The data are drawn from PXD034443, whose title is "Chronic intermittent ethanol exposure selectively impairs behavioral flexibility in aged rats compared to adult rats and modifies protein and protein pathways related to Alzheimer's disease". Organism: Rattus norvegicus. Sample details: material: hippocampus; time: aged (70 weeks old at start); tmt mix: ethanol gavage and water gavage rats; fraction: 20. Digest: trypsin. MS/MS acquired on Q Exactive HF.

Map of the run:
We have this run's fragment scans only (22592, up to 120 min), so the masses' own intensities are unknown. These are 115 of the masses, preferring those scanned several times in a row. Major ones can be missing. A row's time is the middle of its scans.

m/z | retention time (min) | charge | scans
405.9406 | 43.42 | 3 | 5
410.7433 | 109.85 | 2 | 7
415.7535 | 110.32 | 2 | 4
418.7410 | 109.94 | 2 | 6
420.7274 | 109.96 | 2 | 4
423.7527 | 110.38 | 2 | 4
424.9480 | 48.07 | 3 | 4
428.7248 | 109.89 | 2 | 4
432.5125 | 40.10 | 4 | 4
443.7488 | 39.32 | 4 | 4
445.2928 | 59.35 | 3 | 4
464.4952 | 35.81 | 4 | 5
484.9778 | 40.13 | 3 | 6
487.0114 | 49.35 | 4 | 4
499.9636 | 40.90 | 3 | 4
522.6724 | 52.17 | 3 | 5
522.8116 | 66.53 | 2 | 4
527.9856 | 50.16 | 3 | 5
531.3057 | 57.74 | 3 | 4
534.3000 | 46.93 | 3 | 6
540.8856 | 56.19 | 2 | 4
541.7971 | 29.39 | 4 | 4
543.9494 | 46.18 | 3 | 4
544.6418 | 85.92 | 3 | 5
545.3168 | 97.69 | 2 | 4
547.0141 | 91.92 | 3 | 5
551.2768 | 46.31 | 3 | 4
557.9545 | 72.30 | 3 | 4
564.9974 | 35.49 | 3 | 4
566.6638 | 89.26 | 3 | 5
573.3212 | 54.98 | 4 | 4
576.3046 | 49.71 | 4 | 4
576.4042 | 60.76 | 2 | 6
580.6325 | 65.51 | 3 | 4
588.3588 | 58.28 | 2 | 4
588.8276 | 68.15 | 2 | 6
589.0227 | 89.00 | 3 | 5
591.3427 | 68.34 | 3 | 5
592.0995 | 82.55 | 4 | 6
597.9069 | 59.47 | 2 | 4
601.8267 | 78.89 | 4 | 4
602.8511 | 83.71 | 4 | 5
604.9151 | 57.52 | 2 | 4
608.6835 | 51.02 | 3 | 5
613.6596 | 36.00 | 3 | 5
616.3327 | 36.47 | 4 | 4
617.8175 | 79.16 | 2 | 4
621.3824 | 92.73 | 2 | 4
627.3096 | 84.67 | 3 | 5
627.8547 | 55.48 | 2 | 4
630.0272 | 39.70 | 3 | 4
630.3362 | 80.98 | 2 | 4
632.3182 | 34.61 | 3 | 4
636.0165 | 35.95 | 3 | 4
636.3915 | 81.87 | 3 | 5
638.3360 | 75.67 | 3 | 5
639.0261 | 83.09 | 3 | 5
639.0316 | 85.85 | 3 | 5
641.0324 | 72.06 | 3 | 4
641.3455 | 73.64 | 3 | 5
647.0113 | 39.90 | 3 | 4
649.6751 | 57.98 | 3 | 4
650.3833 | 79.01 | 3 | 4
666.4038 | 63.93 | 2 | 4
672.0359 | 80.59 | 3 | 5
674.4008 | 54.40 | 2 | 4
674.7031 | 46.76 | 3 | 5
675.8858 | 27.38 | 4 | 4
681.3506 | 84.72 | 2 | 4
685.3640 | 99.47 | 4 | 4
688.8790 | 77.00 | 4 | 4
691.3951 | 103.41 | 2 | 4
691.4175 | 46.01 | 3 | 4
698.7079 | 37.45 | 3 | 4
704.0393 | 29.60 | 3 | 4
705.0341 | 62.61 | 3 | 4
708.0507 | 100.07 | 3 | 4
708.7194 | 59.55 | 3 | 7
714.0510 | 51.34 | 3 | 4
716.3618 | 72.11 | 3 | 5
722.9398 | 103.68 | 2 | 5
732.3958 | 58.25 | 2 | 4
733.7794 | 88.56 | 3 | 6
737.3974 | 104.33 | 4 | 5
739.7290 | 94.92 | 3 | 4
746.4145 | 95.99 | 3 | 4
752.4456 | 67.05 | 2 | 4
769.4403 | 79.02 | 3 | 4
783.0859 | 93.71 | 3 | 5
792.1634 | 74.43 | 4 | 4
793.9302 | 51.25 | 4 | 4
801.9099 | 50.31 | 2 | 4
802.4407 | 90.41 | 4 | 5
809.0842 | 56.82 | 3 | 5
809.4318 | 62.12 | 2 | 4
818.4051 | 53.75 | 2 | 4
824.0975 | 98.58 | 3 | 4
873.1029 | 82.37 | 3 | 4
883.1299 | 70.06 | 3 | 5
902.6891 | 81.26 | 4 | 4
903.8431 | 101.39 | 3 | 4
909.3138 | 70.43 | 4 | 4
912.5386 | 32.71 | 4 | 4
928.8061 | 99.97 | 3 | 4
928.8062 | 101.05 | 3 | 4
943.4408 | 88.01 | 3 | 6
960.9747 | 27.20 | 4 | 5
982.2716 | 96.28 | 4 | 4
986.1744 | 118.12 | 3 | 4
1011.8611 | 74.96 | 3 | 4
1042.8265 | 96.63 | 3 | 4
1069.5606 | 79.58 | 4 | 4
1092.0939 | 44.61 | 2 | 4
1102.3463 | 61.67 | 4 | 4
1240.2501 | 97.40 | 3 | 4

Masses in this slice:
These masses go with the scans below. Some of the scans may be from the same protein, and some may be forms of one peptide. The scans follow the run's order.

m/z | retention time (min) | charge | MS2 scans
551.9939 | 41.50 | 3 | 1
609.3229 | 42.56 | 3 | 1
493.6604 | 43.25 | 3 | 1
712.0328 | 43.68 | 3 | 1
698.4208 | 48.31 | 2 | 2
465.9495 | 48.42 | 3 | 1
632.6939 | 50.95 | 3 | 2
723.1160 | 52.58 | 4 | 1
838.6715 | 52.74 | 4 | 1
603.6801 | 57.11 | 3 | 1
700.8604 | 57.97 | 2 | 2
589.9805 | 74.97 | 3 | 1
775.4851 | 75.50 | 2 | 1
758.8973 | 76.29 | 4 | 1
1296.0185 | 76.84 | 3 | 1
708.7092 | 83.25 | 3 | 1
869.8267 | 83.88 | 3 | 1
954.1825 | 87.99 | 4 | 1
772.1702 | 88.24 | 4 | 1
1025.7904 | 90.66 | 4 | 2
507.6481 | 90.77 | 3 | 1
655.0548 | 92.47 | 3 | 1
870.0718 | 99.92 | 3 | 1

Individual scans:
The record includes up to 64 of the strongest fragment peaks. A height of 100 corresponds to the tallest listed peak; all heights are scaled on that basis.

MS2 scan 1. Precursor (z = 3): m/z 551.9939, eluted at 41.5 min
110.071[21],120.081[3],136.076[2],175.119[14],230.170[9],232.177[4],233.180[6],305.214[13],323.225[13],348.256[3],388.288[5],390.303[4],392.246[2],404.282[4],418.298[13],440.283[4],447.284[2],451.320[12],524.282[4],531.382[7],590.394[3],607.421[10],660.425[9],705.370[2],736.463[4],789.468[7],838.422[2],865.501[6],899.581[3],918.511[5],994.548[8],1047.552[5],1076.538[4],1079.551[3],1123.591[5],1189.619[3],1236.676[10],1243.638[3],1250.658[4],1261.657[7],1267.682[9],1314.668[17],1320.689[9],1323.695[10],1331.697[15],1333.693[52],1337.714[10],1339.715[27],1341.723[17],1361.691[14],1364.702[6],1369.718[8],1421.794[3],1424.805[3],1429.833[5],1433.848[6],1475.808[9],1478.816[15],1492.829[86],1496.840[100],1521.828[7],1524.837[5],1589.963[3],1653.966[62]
First choice: (+304.21)-LLEEEEK(+304.21)R
Confidence: very likely, 90%
Could also be: none close
Peak assignments: [(1653.966, "precursor"), (175.119, "y1"), (305.214, "intact tag"), (418.298, "b1"), (1236.676, "y7"), (607.421, "y2"), (660.425, "b3"), (994.548, "y5"), (789.468, "b4"), (531.382, "b2"), (865.501, "y4"), (1047.552, "b6"), (1123.591, "y6"), (918.511, "b5"), (390.303, "a1"), (736.463, "y3"), (590.394, "y2-NH3")]

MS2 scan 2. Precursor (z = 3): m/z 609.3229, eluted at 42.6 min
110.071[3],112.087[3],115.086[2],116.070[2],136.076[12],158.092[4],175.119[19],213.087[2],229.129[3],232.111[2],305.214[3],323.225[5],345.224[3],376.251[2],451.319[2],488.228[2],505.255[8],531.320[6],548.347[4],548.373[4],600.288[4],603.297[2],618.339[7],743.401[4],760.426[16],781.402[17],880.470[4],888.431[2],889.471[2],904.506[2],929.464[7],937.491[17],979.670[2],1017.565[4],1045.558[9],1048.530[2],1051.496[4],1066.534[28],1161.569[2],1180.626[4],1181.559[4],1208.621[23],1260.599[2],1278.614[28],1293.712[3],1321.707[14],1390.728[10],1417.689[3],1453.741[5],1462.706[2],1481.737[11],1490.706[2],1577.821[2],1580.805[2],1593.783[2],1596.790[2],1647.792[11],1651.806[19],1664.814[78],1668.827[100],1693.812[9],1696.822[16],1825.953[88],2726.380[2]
First choice: (+304.21)-SRPDEGVYIC(+57.02)VAR
Confidence: near certain, 99%
Could also be: none close
Peak assignments: [(1825.953, "precursor"), (1066.534, "y9"), (1278.614, "y11"), (1208.621, "b8"), (175.119, "y1"), (781.402, "y6"), (937.491, "y8"), (760.426, "b4"), (1321.707, "b9"), (136.076, "immonium Y"), (1481.737, "b10"), (1045.558, "b7"), (505.255, "y4"), (929.464, "b6-NH3"), (618.339, "y5"), (531.320, "b2-NH3"), (1453.741, "a10"), (743.401, "b4-NH3"), (158.092, "y1-NH3"), (548.347, "b2"), (1181.559, "y10"), (1017.565, "a7"), (880.470, "y7"), (1180.626, "a8"), (1293.712, "a9"), (229.129, "y2-NH3"), (112.087, "immonium R-NH3"), (1417.689, "y12-NH3"), (305.214, "intact tag"), (345.224, "y3"), (1260.599, "y11-H2O"), (1580.805, "b11"), (889.471, "b5"), (488.228, "y4-NH3"), (1048.530, "y9-H2O")]

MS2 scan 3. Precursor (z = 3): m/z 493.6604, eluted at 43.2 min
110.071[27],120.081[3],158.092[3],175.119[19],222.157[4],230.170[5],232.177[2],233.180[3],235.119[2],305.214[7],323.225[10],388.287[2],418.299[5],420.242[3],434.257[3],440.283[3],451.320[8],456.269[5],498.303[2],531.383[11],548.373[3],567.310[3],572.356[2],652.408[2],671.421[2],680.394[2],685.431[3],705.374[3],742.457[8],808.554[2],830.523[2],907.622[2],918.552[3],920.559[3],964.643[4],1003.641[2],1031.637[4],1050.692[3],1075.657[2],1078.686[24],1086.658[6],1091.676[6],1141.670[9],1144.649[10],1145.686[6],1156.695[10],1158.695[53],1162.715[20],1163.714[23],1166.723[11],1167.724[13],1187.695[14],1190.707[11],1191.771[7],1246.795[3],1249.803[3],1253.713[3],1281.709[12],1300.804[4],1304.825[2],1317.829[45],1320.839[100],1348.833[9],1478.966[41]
First choice: (+304.21)-K(+304.21)AVGNILR
Confidence: very likely, 90%
Could also be: none close
Peak assignments: [(1478.966, "precursor"), (1078.686, "b5"), (175.119, "y1"), (742.457, "y7"), (305.214, "intact tag"), (1191.771, "b6"), (964.643, "b4"), (158.092, "y1-NH3"), (1050.692, "a5"), (808.554, "b2"), (671.421, "y6"), (572.356, "y5"), (907.622, "b3"), (498.303, "y4-NH3")]

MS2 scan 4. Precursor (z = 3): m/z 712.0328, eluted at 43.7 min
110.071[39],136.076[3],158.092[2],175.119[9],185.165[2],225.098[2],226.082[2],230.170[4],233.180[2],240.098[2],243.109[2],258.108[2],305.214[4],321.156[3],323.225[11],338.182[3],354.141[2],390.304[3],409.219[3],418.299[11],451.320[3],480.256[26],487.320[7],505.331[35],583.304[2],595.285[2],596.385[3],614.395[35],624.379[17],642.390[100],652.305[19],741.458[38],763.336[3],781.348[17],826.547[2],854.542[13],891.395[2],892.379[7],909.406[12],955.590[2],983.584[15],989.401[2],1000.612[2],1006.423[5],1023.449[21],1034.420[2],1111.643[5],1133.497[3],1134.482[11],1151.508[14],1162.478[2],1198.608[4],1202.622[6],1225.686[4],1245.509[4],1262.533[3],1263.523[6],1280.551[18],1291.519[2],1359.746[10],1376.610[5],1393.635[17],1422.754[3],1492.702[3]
First choice: (+304.21)-ISHVLEQNQEGDAAYR
Confidence: near certain, 99%
Could also be: none close
Peak assignments: [(642.390, "b3"), (110.071, "immonium H"), (741.458, "b4"), (505.331, "b2"), (614.395, "a3"), (480.256, "y4"), (1023.449, "y9"), (652.305, "y6"), (1280.551, "y11"), (781.348, "y7"), (1393.635, "y12"), (624.379, "b3-H2O"), (983.584, "b6"), (1151.508, "y10"), (854.542, "b5"), (909.406, "y8"), (1134.482, "y10-NH3"), (418.299, "b1"), (175.119, "y1"), (892.379, "y8-NH3"), (487.320, "b2-H2O"), (1263.523, "y11-NH3"), (1006.423, "y9-NH3"), (1111.643, "b7"), (1376.610, "y12-NH3"), (1225.686, "b8"), (305.214, "intact tag"), (338.182, "y2"), (321.156, "y2-NH3"), (763.336, "y7-H2O"), (1492.702, "y13"), (409.219, "y3"), (1133.497, "y10-H2O"), (390.304, "a1"), (136.076, "immonium Y"), (1262.533, "y11-H2O"), (595.285, "y5"), (891.395, "y8-H2O"), (243.109, "int(QN)"), (225.098, "int(SH)"), (826.547, "a5"), (955.590, "a6"), (240.098, "int(EQ-H2O)"), (158.092, "y1-NH3"), (258.108, "int(EQ)")]

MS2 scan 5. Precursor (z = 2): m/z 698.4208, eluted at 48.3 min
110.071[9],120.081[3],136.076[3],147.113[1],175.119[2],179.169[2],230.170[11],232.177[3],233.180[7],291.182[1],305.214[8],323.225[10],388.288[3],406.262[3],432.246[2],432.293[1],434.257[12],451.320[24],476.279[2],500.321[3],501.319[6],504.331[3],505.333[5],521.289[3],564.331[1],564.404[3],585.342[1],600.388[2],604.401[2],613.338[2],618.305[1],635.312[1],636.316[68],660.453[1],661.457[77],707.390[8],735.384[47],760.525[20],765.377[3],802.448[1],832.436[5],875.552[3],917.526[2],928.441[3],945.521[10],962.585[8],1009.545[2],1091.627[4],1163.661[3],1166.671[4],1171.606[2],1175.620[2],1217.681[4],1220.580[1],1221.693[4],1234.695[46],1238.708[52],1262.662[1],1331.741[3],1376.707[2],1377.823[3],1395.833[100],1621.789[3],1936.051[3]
First choice: (+304.21)-ESDVPLK(+304.21)
Confidence: near certain, 99%
Could also be: none close
Peak assignments: [(1395.833, "precursor"), (661.457, "y3"), (636.316, "b3"), (735.384, "b4"), (451.320, "y1"), (760.525, "y4"), (434.257, "b1"), (945.521, "b6"), (305.214, "intact tag"), (707.390, "a4"), (962.585, "y6"), (832.436, "b5"), (521.289, "b2"), (564.404, "y2"), (406.262, "a1"), (875.552, "y5"), (917.526, "a6"), (618.305, "b3-H2O")]

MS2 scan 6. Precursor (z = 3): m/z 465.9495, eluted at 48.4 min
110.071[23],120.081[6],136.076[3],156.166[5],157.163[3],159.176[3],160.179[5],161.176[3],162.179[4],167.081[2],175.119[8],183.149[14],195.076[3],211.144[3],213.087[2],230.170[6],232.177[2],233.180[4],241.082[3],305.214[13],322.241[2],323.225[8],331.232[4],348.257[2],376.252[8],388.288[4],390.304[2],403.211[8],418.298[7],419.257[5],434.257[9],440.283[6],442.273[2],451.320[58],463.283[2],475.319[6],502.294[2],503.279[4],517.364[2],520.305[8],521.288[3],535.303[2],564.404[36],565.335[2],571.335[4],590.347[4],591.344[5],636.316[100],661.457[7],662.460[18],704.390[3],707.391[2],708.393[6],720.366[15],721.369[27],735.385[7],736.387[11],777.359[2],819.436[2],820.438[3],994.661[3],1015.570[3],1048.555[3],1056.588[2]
Same neutral mass as scan 5, at another charge and at about the same time. The peaks in common include that scan's b1, b2, b3, b4, y1, y2 and y3.
First choice: (+304.21)-ESDVPLK(+304.21)
Confidence: near certain, 99%
Could also be: none close
Peak assignments: [(636.316, "b3"), (451.320, "y1"), (564.404, "y2"), (183.149, "int(PL-CO)"), (305.214, "intact tag"), (434.257, "b1"), (661.457, "y3"), (735.385, "b4"), (331.232, "y3++"), (503.279, "b2-H2O"), (521.288, "b2"), (211.144, "int(PL)"), (707.391, "a4")]

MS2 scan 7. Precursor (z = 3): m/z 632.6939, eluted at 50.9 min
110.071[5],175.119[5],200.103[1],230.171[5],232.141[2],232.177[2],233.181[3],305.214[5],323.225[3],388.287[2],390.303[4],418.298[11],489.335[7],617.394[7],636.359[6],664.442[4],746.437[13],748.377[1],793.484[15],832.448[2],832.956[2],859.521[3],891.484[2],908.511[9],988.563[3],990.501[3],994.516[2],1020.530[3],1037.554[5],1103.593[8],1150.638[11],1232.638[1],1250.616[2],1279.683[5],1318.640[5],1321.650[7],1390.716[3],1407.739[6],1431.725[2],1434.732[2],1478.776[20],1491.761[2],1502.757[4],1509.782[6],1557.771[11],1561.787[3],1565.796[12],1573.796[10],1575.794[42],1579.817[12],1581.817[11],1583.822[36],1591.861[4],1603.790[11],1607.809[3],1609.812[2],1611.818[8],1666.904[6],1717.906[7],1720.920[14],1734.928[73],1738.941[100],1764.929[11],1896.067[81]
First choice: (+304.21)-LAQELEDEK(+304.21)GR
Confidence: near certain, 99%
Could also be: none close
Peak assignments: [(1896.067, "precursor"), (1478.776, "y10"), (793.484, "y4"), (746.437, "b4"), (418.298, "b1"), (1150.638, "y7"), (908.511, "y5"), (1103.593, "b7"), (489.335, "b2"), (617.394, "b3"), (1407.739, "y9"), (1279.683, "y8"), (305.214, "intact tag"), (175.119, "y1"), (1037.554, "y6"), (664.442, "y3"), (390.303, "a1"), (859.521, "b5"), (1390.716, "y9-NH3"), (988.563, "b6"), (1020.530, "y6-NH3"), (232.141, "y2"), (891.484, "y5-NH3"), (1232.638, "b8")]

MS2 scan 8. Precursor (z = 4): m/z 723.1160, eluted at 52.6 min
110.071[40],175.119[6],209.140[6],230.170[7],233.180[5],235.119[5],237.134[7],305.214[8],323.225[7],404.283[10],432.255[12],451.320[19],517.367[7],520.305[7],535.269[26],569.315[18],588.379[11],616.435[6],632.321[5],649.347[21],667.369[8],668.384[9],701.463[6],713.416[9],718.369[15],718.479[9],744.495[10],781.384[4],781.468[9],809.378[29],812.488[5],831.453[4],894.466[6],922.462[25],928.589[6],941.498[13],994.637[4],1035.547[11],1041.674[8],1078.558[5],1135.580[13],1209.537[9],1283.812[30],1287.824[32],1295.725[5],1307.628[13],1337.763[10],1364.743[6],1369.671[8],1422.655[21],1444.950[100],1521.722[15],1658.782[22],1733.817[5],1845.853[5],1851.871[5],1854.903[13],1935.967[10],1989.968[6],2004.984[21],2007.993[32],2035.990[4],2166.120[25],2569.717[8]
First choice: (+304.21)-SQEC(+57.02)LIPVHVDGDGHC(+57.02)LVHAVSR
Confidence: near certain, 99%
Could also be: none close
Peak assignments: [(110.071, "immonium H"), (809.378, "b4"), (922.462, "b5"), (1658.782, "y15"), (649.347, "b3"), (1422.655, "y13"), (569.315, "y5"), (1521.722, "y14"), (1307.628, "y12"), (1854.903, "y17"), (941.498, "y8"), (1135.580, "y10"), (432.255, "y4"), (1035.547, "b6"), (781.468, "y7"), (668.384, "y6"), (305.214, "intact tag"), (520.305, "b2"), (894.466, "a5"), (175.119, "y1"), (632.321, "b3-NH3"), (1078.558, "y9"), (781.384, "a4")]

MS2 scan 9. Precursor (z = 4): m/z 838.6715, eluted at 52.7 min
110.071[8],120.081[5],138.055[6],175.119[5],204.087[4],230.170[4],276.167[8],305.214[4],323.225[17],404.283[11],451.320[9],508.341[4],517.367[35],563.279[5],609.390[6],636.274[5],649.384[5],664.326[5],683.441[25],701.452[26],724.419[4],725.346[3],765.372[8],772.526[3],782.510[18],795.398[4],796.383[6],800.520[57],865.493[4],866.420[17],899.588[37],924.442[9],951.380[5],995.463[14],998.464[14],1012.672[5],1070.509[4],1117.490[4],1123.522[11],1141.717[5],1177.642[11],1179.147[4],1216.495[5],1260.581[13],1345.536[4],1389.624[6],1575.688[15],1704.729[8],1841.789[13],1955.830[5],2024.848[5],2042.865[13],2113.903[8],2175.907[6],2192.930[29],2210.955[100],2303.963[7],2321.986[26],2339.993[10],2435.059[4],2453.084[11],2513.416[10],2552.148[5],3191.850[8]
First choice: (+304.21)-VIPSVVIEPASNHEGEEHQETTTGTETR
Confidence: near certain, 99%
Could also be: none close
Peak assignments: [(2210.955, "y20"), (800.520, "b5"), (899.588, "b6"), (517.367, "b2"), (2192.930, "y20-H2O"), (2321.986, "y21-H2O"), (701.452, "b4"), (683.441, "b4-H2O"), (782.510, "b5-H2O"), (866.420, "y8"), (1575.688, "y14"), (995.463, "y9"), (1260.581, "y11"), (2042.865, "y18"), (1841.789, "y16"), (2453.084, "y22"), (404.283, "b1"), (1123.522, "y10"), (2339.993, "y21"), (1704.729, "y15"), (765.372, "y7"), (276.167, "y2"), (2113.903, "y19"), (110.071, "immonium H"), (1389.624, "y12"), (1012.672, "b7"), (1955.830, "y17"), (664.326, "y6"), (563.279, "y5"), (2552.148, "y23"), (1141.717, "b8"), (2024.848, "y18-H2O"), (175.119, "y1"), (636.274, "int(PASNHE)"), (305.214, "intact tag"), (2435.059, "y22-H2O"), (772.526, "a5")]

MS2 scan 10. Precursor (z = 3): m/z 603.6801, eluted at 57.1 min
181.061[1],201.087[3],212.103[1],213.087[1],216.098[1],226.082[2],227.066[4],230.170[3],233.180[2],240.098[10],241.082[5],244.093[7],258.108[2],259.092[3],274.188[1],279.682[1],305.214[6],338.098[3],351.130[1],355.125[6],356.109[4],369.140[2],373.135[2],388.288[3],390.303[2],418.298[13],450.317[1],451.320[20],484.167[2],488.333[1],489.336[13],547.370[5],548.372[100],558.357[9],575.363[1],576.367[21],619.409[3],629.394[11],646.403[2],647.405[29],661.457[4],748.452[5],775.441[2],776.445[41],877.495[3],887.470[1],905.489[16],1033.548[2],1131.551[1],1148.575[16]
First choice: (+304.21)-LASAEEQDLPK(+304.21)
Confidence: near certain, 99%
Could also be: none close
Peak assignments: [(548.372, "y2"), (776.445, "b5"), (647.405, "b4"), (576.367, "b3"), (451.320, "y1"), (905.489, "b6"), (1148.575, "b8"), (489.336, "b2"), (418.298, "b1"), (629.394, "b4-H2O"), (240.098, "int(EQ-H2O)"), (558.357, "b3-H2O"), (244.093, "int(QD)"), (355.125, "int(EQD-H2O)"), (305.214, "intact tag"), (241.082, "int(EE-H2O)"), (748.452, "a5"), (661.457, "y3"), (619.409, "a4"), (877.495, "a6"), (259.092, "int(EE)"), (201.087, "int(AE)"), (390.303, "a1"), (373.135, "int(EQD)"), (258.108, "int(EQ)"), (1033.548, "b7"), (1131.551, "b8-NH3"), (216.098, "int(QD-CO)")]

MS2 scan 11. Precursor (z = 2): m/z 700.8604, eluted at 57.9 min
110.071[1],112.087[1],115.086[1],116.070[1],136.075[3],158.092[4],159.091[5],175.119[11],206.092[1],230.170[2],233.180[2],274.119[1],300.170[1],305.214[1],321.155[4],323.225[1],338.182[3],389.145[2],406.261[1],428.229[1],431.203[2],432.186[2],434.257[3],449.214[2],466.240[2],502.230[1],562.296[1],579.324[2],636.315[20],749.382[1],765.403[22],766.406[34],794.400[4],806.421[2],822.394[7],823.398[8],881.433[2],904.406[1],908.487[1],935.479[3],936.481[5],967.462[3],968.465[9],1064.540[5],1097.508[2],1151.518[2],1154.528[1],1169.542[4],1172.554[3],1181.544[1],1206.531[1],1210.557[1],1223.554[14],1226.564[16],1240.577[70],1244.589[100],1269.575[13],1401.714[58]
First choice: (+304.21)-ESDWLQYR
Confidence: near certain, 99%
Could also be: none close
Peak assignments: [(765.403, "y5"), (636.315, "b3"), (175.119, "y1"), (822.394, "b4"), (159.091, "immonium W"), (158.092, "y1-NH3"), (321.155, "y2-NH3"), (794.400, "a4"), (434.257, "b1"), (136.075, "immonium Y"), (935.479, "b5"), (967.462, "y7"), (338.182, "y2"), (466.240, "y3"), (579.324, "y4"), (449.214, "y3-NH3"), (389.145, "int(SDW)"), (502.230, "int(SDWL)"), (305.214, "intact tag"), (112.087, "immonium R-NH3"), (428.229, "int(WLQ)"), (406.261, "a1"), (562.296, "y4-NH3")]

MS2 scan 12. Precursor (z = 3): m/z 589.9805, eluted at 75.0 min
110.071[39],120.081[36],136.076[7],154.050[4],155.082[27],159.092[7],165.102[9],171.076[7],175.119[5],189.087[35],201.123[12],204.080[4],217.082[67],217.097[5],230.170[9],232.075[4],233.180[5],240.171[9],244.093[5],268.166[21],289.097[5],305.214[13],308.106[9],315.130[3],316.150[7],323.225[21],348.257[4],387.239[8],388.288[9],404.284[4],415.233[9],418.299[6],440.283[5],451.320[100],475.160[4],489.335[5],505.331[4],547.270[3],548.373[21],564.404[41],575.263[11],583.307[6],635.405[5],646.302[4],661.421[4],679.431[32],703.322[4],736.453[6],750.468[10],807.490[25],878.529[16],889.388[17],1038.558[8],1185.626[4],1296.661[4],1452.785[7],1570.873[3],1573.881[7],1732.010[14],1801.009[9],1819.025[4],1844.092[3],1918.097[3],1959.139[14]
First choice: SEVPGIFC(+57.02)AGADLK(+304.21)
Confidence: near certain, 99%
Could also be: none close
Peak assignments: [(451.320, "y1"), (217.082, "b2"), (564.404, "y2"), (120.081, "immonium F"), (189.087, "a2"), (679.431, "y3"), (155.082, "int(PG)"), (807.490, "y5"), (268.166, "int(PGI)"), (878.529, "y6"), (305.214, "intact tag"), (575.263, "int(PGIFC(+57.02))"), (750.468, "y4"), (308.106, "int(FC(+57.02))"), (415.233, "int(PGIF)"), (1038.558, "y7"), (316.150, "b3"), (1452.785, "y11"), (583.307, "b6"), (289.097, "int(C(+57.02)AG)"), (244.093, "int(GAD)"), (1185.626, "y8"), (232.075, "int(C(+57.02)A)"), (204.080, "int(C(+57.02)A-CO)"), (646.302, "int(PGIFC(+57.02)A)"), (661.421, "y3-H2O"), (315.130, "int(AGAD)")]

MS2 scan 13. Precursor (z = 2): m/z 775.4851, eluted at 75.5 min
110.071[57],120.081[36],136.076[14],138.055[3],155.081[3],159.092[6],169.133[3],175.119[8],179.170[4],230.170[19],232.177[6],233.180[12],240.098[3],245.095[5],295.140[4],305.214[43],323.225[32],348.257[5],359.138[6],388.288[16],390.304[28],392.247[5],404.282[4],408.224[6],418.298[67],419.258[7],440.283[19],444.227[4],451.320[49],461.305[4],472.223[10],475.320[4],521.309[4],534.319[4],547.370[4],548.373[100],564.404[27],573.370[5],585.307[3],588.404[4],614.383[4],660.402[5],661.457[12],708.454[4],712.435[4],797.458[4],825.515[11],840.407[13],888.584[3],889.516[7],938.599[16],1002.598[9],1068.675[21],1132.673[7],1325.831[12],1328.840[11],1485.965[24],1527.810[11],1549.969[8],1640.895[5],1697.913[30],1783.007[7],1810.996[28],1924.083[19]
First choice: (+304.21)-LPM(+15.99)NLLPK(+304.21)
Confidence: near certain, 98%
Could also be: none close
Peak assignments: [(548.373, "y2"), (418.298, "b1"), (451.320, "y1"), (305.214, "intact tag"), (390.304, "a1"), (1068.675, "y7-CH4SO"), (938.599, "b6-CH4SO"), (661.457, "y3"), (825.515, "b5-CH4SO"), (472.223, "int(PM(+15.99)NL)"), (1002.598, "b6"), (1549.969, "precursor"), (1132.673, "y7"), (889.516, "b5"), (359.138, "int(PM(+15.99)N)"), (712.435, "b4-CH4SO"), (585.307, "int(PM(+15.99)NLL)"), (888.584, "y5")]

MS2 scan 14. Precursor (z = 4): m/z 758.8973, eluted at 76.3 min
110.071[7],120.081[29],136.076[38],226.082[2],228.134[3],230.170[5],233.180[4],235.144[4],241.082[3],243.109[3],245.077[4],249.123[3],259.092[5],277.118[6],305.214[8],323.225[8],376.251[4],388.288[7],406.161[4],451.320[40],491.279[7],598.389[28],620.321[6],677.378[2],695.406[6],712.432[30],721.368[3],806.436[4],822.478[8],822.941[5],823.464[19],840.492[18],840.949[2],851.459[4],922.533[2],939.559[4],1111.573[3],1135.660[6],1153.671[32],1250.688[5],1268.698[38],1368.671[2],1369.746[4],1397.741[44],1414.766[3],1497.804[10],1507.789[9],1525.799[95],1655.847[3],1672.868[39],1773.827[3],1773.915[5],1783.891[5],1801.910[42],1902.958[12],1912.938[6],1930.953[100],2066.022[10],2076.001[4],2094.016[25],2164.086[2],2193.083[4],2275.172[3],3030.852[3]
First choice: (+304.21)-ADETK(+304.21)DEQFEEYVQNFK(+304.21)
Confidence: near certain, 99%
Could also be: none close
Peak assignments: [(1930.953, "b11"), (1525.799, "b8"), (1397.741, "b7"), (1801.910, "b10"), (451.320, "y1"), (1672.868, "b9"), (136.076, "immonium Y"), (1268.698, "b6"), (1153.671, "b5"), (712.432, "y3"), (120.081, "immonium F"), (598.389, "y2"), (2094.016, "b12"), (823.464, "y4-NH3"), (840.492, "y4"), (1902.958, "a11"), (1497.804, "a8"), (2066.022, "a12"), (1507.789, "y9"), (822.478, "y4-H2O"), (305.214, "intact tag"), (491.279, "b2"), (277.118, "int(FE)"), (1912.938, "b11-H2O"), (620.321, "b3"), (1135.660, "b5-H2O"), (695.406, "y3-NH3"), (1773.915, "a10"), (1250.688, "b6-H2O"), (259.092, "int(EE)"), (1783.891, "b10-H2O"), (2193.083, "b13"), (939.559, "y5"), (406.161, "int(FEE)"), (1369.746, "a7"), (245.077, "int(DE)"), (376.251, "b1"), (2076.001, "b12-H2O"), (721.368, "b4"), (1655.847, "b9-NH3"), (241.082, "int(EE-H2O)"), (243.109, "int(QN)"), (228.134, "int(VQ)"), (249.123, "int(FE-CO)"), (922.533, "y5-NH3"), (677.378, "int(K(+304.21)DE)")]

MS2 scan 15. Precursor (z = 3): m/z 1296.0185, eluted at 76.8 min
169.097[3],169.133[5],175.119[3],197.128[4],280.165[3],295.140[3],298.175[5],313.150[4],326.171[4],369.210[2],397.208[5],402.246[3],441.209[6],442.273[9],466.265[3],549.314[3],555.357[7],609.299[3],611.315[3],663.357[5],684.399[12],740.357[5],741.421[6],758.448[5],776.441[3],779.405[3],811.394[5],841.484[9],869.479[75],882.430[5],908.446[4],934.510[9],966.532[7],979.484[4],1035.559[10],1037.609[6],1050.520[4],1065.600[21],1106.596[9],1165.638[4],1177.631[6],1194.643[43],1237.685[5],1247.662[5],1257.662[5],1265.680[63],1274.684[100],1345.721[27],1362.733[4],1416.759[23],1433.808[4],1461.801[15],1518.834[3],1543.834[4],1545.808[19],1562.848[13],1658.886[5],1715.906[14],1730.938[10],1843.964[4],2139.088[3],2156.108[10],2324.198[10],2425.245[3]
First choice: (+304.21)-HLEGQPVEAPVTPAPSQQGLEAAPAATGTLNFGGIR
Confidence: near certain, 99%
Could also be: none close
Peak assignments: [(1274.684, "y13"), (869.479, "b5"), (1265.680, "b9"), (1194.643, "b8"), (1345.721, "y14"), (1416.759, "y15"), (1065.600, "b7"), (1545.808, "y16"), (1461.801, "b11"), (1715.906, "y18"), (1562.848, "b12"), (684.399, "b3"), (1730.938, "b14"), (2156.108, "y22"), (2324.198, "y24"), (1035.559, "y10"), (841.484, "a5"), (934.510, "y9"), (1106.596, "y11"), (442.273, "b1"), (555.357, "b2"), (966.532, "b6"), (1037.609, "a7"), (741.421, "b4"), (441.209, "int(PSQQ)"), (1177.631, "y12"), (298.175, "int(PVT)"), (397.208, "int(PVEA)"), (1247.662, "b9-H2O"), (169.133, "int(PV-CO)"), (1257.662, "y13-NH3"), (1658.886, "y17"), (663.357, "y6"), (1237.685, "a9"), (197.128, "int(PV)"), (1362.733, "b10"), (1843.964, "y19"), (313.150, "int(PSQ)"), (1433.808, "a11"), (326.171, "int(PVE)"), (2425.245, "y25"), (402.246, "y4"), (295.140, "int(PSQ-H2O)"), (609.299, "int(PAPSQQ)"), (175.119, "y1"), (2139.088, "y22-NH3"), (549.314, "y5"), (169.097, "int(AP)"), (280.165, "int(PVT-H2O)"), (611.315, "int(PSQQGL)"), (776.441, "y7"), (466.265, "int(PVTPA)")]

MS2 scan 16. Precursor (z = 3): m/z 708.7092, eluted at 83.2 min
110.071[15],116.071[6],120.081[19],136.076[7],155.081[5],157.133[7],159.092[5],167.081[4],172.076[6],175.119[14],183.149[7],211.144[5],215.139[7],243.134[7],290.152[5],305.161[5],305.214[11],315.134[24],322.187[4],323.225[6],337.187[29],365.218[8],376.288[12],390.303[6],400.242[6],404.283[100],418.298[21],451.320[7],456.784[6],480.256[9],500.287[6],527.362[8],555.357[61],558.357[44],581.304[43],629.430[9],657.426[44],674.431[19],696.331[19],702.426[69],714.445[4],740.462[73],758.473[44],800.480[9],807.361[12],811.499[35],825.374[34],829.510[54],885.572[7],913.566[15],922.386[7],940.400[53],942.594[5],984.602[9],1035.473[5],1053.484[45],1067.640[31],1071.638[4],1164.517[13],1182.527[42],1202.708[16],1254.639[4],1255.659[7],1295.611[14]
First choice: (+304.21)-VPGVTAIELDEDTGTFR
Confidence: near certain, 99%
Could also be: none close
Peak assignments: [(404.283, "b1"), (740.462, "b5-H2O"), (829.510, "b6"), (940.400, "y8"), (1053.484, "y9"), (758.473, "b5"), (558.357, "b3"), (657.426, "b4"), (581.304, "y5"), (1182.527, "y10"), (811.499, "b6-H2O"), (825.374, "y7"), (120.081, "immonium F"), (696.331, "y6"), (175.119, "y1"), (1295.611, "y11"), (1164.517, "y10-H2O"), (376.288, "a1"), (807.361, "y7-H2O"), (305.214, "intact tag"), (480.256, "y4"), (629.430, "a4"), (243.134, "int(IE)"), (215.139, "int(IE-CO)"), (922.386, "y8-H2O"), (942.594, "b7"), (155.081, "int(PG)"), (1035.473, "y9-H2O"), (305.161, "y2-NH3"), (1071.638, "b8"), (322.187, "y2")]

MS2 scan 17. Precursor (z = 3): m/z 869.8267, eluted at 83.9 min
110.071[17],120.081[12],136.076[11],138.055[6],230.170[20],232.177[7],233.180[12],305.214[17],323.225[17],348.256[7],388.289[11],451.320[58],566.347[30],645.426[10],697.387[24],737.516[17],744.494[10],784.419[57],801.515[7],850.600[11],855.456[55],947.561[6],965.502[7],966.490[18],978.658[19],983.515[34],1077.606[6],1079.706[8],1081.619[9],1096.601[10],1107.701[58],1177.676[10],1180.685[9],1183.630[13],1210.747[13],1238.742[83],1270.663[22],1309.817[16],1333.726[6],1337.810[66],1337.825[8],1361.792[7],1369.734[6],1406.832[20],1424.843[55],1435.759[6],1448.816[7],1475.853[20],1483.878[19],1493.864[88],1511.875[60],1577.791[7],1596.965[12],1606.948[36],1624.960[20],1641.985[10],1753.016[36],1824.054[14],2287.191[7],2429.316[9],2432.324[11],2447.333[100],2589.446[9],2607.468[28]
First choice: (+304.21)-K(+304.21)LQEMVSSIQASMDK(+304.21)
Confidence: near certain, 99%
Could also be: none close
Peak assignments: [(1493.864, "b8-H2O"), (1238.742, "b5"), (1337.810, "b6"), (1511.875, "b8"), (1107.701, "b4"), (451.320, "y1"), (784.419, "y4"), (855.456, "y5"), (1424.843, "b7"), (1606.948, "b9-H2O"), (1753.016, "b10"), (983.515, "y6"), (566.347, "y2"), (2607.468, "precursor"), (697.387, "y3"), (1270.663, "y9"), (1624.960, "b9"), (1406.832, "b7-H2O"), (978.658, "b3"), (1483.878, "a8"), (966.490, "y6-NH3"), (305.214, "intact tag"), (737.516, "b1"), (1309.817, "a6"), (1824.054, "b11"), (1210.747, "a5"), (1183.630, "y8"), (1596.965, "a9"), (850.600, "b2"), (1096.601, "y7"), (1079.706, "a4"), (965.502, "y6-H2O"), (1369.734, "y10")]

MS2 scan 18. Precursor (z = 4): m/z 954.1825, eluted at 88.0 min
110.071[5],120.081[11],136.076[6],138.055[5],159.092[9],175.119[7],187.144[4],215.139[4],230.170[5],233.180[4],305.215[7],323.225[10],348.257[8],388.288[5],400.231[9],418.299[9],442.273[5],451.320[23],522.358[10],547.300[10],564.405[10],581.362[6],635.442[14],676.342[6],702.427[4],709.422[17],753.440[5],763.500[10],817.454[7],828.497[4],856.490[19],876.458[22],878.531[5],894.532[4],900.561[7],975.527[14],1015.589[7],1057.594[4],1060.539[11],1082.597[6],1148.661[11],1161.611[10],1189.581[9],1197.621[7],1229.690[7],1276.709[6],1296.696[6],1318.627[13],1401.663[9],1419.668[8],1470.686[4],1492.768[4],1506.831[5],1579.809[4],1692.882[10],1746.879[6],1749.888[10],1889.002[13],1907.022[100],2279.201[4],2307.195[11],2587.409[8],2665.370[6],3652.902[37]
First choice: (+304.21)-HLFDQDEETC(+57.02)WNSDQGPC(+57.02)QWVSLEFPQR with an M+1 precursor
Confidence: near certain, 98%
Could also be: none close
Peak assignments: [(876.458, "y7"), (975.527, "y8"), (1318.627, "b8"), (120.081, "immonium F"), (1060.539, "b6"), (1161.611, "y9"), (547.300, "y4"), (400.231, "y3"), (159.092, "immonium W"), (1189.581, "b7"), (1401.663, "b9-H2O"), (1419.668, "b9"), (305.215, "intact tag"), (175.119, "y1"), (817.454, "b4"), (676.342, "y5"), (442.273, "b1"), (110.071, "immonium H"), (702.427, "b3")]

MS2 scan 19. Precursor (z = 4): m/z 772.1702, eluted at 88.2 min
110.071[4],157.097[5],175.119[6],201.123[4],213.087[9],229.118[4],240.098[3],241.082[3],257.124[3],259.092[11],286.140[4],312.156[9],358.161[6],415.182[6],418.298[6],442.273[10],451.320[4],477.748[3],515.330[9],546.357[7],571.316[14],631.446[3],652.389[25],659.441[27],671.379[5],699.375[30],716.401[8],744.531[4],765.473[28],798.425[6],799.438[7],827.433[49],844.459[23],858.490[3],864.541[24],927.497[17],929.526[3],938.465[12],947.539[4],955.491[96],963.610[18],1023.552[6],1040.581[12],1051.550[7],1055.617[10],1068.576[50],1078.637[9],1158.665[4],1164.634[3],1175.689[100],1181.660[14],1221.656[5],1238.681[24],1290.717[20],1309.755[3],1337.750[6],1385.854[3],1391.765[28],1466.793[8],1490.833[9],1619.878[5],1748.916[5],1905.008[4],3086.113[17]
First choice: (+304.21)-HEQQQLLGVEEVTDPDVVLHNLLR
Confidence: near certain, 99%
Could also be: none close
Peak assignments: [(1175.689, "y10"), (955.491, "b5"), (1068.576, "b6"), (827.433, "b4"), (699.375, "b3"), (1391.765, "y12"), (765.473, "y6"), (652.389, "y5"), (864.541, "y7"), (1238.681, "b8"), (1290.717, "y11"), (963.610, "y8"), (927.497, "a5"), (1181.660, "b7"), (571.316, "b2"), (1040.581, "a6"), (938.465, "b5-NH3"), (259.092, "int(EE)"), (442.273, "b1"), (515.330, "y4"), (1490.833, "y13"), (312.156, "int(PDV)"), (213.087, "int(DP)"), (1078.637, "y9"), (1466.793, "b10"), (799.438, "a4"), (1051.550, "b6-NH3"), (415.182, "int(GVEE)"), (798.425, "b11++"), (1337.750, "b9"), (358.161, "int(VEE)"), (175.119, "y1"), (671.379, "a3"), (1619.878, "y14"), (157.097, "int(GV)"), (1748.916, "y15"), (1221.656, "b8-NH3"), (201.123, "int(VT)"), (110.071, "immonium H"), (286.140, "int(GVE)"), (229.118, "int(VE)"), (1905.008, "y17"), (1158.665, "y10-NH3"), (257.124, "int(QQ)"), (241.082, "int(EE-H2O)"), (1164.634, "b7-NH3"), (1309.755, "a9")]

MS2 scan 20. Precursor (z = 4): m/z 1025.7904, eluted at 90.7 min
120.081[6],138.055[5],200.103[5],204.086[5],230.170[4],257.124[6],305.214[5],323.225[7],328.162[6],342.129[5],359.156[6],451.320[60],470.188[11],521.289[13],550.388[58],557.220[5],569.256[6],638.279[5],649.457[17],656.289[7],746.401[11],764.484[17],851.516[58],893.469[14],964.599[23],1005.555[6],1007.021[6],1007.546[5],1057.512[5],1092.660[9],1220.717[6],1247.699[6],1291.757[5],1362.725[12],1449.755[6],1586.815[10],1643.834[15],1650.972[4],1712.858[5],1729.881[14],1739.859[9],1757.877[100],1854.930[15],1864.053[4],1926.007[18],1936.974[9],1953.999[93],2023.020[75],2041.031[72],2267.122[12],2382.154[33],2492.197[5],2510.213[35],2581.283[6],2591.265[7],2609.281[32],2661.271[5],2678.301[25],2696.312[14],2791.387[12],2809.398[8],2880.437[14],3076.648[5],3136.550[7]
First choice: (+304.21)-SEPQFIQLDSHGNPVSPEDQVSLAQQISDVVK(+304.21)
Confidence: near certain, 99%
Could also be: none close
Peak assignments: [(1757.877, "b13"), (1953.999, "b15"), (2023.020, "b16-H2O"), (2041.031, "b16"), (451.320, "y1"), (851.516, "y5"), (550.388, "y2"), (2510.213, "b20"), (2382.154, "b19"), (2609.281, "b21"), (2678.301, "b22-H2O"), (964.599, "y6"), (1926.007, "a15"), (764.484, "y4"), (649.457, "y3"), (1854.930, "b14"), (1643.834, "b12"), (2696.312, "b22"), (2880.437, "b24"), (1729.881, "a13"), (893.469, "b5"), (521.289, "b2"), (2791.387, "b23-H2O"), (1362.725, "b9"), (2267.122, "b18"), (470.188, "int(PEDQ)"), (746.401, "b4"), (1586.815, "b11"), (1739.859, "b13-H2O"), (1936.974, "b15-NH3"), (1092.660, "y7"), (2809.398, "b23"), (2591.265, "b21-H2O"), (3136.550, "b26"), (656.289, "int(PEDQVS)"), (1220.717, "y8"), (1247.699, "b8"), (1449.755, "b10"), (257.124, "int(QQ)"), (569.256, "int(PEDQV)"), (120.081, "immonium F"), (328.162, "int(AQQ)"), (2581.283, "a21"), (200.103, "int(AQ)"), (2492.197, "b20-H2O"), (342.129, "int(PED)"), (305.214, "intact tag"), (1291.757, "y9")]

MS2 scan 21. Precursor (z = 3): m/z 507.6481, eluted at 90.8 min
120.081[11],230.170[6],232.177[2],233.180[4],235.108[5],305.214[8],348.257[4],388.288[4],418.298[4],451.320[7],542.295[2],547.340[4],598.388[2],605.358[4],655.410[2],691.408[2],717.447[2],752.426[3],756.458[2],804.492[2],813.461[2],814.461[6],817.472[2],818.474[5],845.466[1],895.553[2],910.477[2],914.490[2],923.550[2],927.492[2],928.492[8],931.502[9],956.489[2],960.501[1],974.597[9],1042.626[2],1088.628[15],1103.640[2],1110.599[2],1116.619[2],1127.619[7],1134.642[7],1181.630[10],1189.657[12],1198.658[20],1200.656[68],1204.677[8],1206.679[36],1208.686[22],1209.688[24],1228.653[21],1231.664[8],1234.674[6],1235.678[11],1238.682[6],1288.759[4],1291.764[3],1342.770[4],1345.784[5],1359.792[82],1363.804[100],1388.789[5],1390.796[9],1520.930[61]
First choice: not identified

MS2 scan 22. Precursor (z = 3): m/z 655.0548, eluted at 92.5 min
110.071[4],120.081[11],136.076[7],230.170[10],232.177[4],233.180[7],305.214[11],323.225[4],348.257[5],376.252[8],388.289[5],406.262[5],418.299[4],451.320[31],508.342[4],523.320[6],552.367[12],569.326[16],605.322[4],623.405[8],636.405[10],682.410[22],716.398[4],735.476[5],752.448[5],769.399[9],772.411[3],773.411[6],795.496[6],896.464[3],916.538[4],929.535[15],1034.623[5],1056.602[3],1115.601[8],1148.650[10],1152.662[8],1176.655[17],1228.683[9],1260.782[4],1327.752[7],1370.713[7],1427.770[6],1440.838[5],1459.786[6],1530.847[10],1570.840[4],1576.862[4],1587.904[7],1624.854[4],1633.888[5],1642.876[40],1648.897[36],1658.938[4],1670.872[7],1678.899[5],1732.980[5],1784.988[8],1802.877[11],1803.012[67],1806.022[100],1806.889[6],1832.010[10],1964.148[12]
First choice: (+304.21)-AFLVIADSLQQK(+304.21) and a sodium ion in place of a proton (+21.982 Da), position not fixed by the fragments
Confidence: very likely, 90%
Could also be: none close
Peak assignments: [(451.320, "y1"), (305.214, "intact tag"), (120.081, "immonium F"), (636.405, "b3"), (1228.683, "y8"), (376.252, "b1"), (1115.601, "y7"), (1587.904, "y11"), (1327.752, "y9"), (523.320, "b2"), (735.476, "b4"), (1440.838, "y10"), (348.257, "a1"), (1056.602, "b7")]

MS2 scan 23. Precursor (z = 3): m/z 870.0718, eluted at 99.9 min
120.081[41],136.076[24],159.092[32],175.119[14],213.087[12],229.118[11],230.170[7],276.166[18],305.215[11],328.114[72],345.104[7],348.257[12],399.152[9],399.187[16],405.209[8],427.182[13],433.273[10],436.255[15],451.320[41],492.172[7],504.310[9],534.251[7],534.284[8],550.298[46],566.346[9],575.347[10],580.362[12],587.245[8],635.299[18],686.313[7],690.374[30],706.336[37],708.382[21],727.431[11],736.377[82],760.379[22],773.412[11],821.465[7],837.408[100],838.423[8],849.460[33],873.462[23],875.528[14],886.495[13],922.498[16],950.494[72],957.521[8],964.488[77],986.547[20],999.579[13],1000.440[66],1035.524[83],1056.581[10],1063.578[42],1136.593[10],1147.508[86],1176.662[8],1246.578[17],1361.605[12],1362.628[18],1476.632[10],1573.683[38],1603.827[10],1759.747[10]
First choice: (+304.21)-MNWIDAPDDVFYMATEETR
Confidence: near certain, 99%
Could also be: none close
Peak assignments: [(1147.508, "y9"), (1035.524, "b6"), (736.377, "b3"), (964.488, "b5"), (328.114, "int(PDD)"), (1000.440, "y8"), (550.298, "b2"), (120.081, "immonium F"), (1573.683, "y13"), (706.336, "y6"), (849.460, "b4"), (159.092, "immonium W"), (136.076, "immonium Y"), (708.382, "a3"), (276.166, "y2"), (1362.628, "b9"), (635.299, "y5"), (1246.578, "y10"), (436.255, "b1"), (175.119, "y1"), (427.182, "int(PDDV)"), (1361.605, "y11"), (213.087, "int(PD)"), (305.215, "intact tag"), (229.118, "int(ID)"), (1759.747, "y15"), (1476.632, "y12"), (399.152, "int(DAPD)"), (405.209, "y3"), (534.251, "y4"), (821.465, "a4")]

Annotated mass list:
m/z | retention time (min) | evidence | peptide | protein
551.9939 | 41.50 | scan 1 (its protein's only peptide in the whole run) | (+304.21)-LLEEEEK(+304.21)R | Yju2 (rests on one peptide)
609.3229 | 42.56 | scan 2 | (+304.21)-SRPDEGVYIC(+57.02)VAR | Robo1
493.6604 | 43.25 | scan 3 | (+304.21)-K(+304.21)AVGNILR | Fry
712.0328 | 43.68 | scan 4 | (+304.21)-ISHVLEQNQEGDAAYR | Auh
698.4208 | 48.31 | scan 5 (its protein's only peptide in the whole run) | (+304.21)-ESDVPLK(+304.21) | Mydgf (rests on one peptide)
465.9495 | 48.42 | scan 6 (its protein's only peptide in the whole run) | (+304.21)-ESDVPLK(+304.21) | Mydgf (rests on one peptide)
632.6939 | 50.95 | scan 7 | (+304.21)-LAQELEDEK(+304.21)GR | Pgm3
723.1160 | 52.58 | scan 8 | (+304.21)-SQEC(+57.02)LIPVHVDGDGHC(+57.02)LVHAVSR | Vcpip1
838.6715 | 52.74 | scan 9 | (+304.21)-VIPSVVIEPASNHEGEEHQETTTGTETR | Amph
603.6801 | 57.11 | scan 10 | (+304.21)-LASAEEQDLPK(+304.21) | Pgm3
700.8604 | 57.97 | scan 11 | (+304.21)-ESDWLQYR | Amph
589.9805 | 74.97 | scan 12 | SEVPGIFC(+57.02)AGADLK(+304.21) | Auh
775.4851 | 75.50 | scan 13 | (+304.21)-LPM(+15.99)NLLPK(+304.21) | Vcpip1
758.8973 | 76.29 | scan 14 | (+304.21)-ADETK(+304.21)DEQFEEYVQNFK(+304.21) | Amph
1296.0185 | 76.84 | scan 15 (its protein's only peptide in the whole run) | (+304.21)-HLEGQPVEAPVTPAPSQQGLEAAPAATGTLNFGGIR | Atp6v0a1 (rests on one peptide)
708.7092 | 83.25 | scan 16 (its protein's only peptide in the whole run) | (+304.21)-VPGVTAIELDEDTGTFR | Fxr1 (rests on one peptide)
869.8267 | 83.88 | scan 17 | (+304.21)-K(+304.21)LQEMVSSIQASMDK(+304.21) | Vcpip1
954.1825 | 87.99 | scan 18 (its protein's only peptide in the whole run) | (+304.21)-HLFDQDEETC(+57.02)WNSDQGPC(+57.02)QWVSLEFPQR with an M+1 precursor | Nr2c2ap (rests on one peptide)
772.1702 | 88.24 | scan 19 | (+304.21)-HEQQQLLGVEEVTDPDVVLHNLLR | Vcpip1
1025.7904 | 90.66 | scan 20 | (+304.21)-SEPQFIQLDSHGNPVSPEDQVSLAQQISDVVK(+304.21) | Robo1
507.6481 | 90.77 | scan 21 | unassigned | -
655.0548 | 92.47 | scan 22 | (+304.21)-AFLVIADSLQQK(+304.21) plus a sodium ion in place of a proton (+21.982 Da), site not determined | Fry
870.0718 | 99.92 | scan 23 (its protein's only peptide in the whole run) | (+304.21)-MNWIDAPDDVFYMATEETR | Mta1 (rests on one peptide)

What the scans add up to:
- Scans 2 and 20: 2 peptides of Roundabout homolog 1 (Robo1, O55005). These scans cover residues 138-150 and 864-895 of its 1651 residues.
- Scans 3 and 22: 2 peptides of FRY microtubule binding protein (Fry, A0A096MKB4). These scans cover residues 546-557 and 606-613 of its 3056 residues.
- Scans 4 and 12: 2 peptides of Methylglutaconyl-CoA hydratase, mitochondrial (Auh, F1LU71). These scans cover residues 107-120 and 230-245 of its 315 residues.
- Scans 7 and 10: 2 peptides of Phosphoacetylglucosamine mutase (Pgm3, A6I1U8). These scans cover residues 94-104 and 390-400 of its 552 residues.
- Scans 8, 13, 17 and 19: 4 peptides of Deubiquitinating protein VCPIP1 (Vcpip1, Q8CF97). These scans cover residues 76-99, 203-225, 368-375 and 1107-1121 of its 1221 residues.
- Scans 9, 11 and 14: 3 peptides of Amphiphysin (Amph, O08838). These scans cover residues 31-47, 529-556 and 658-665 of its 683 residues.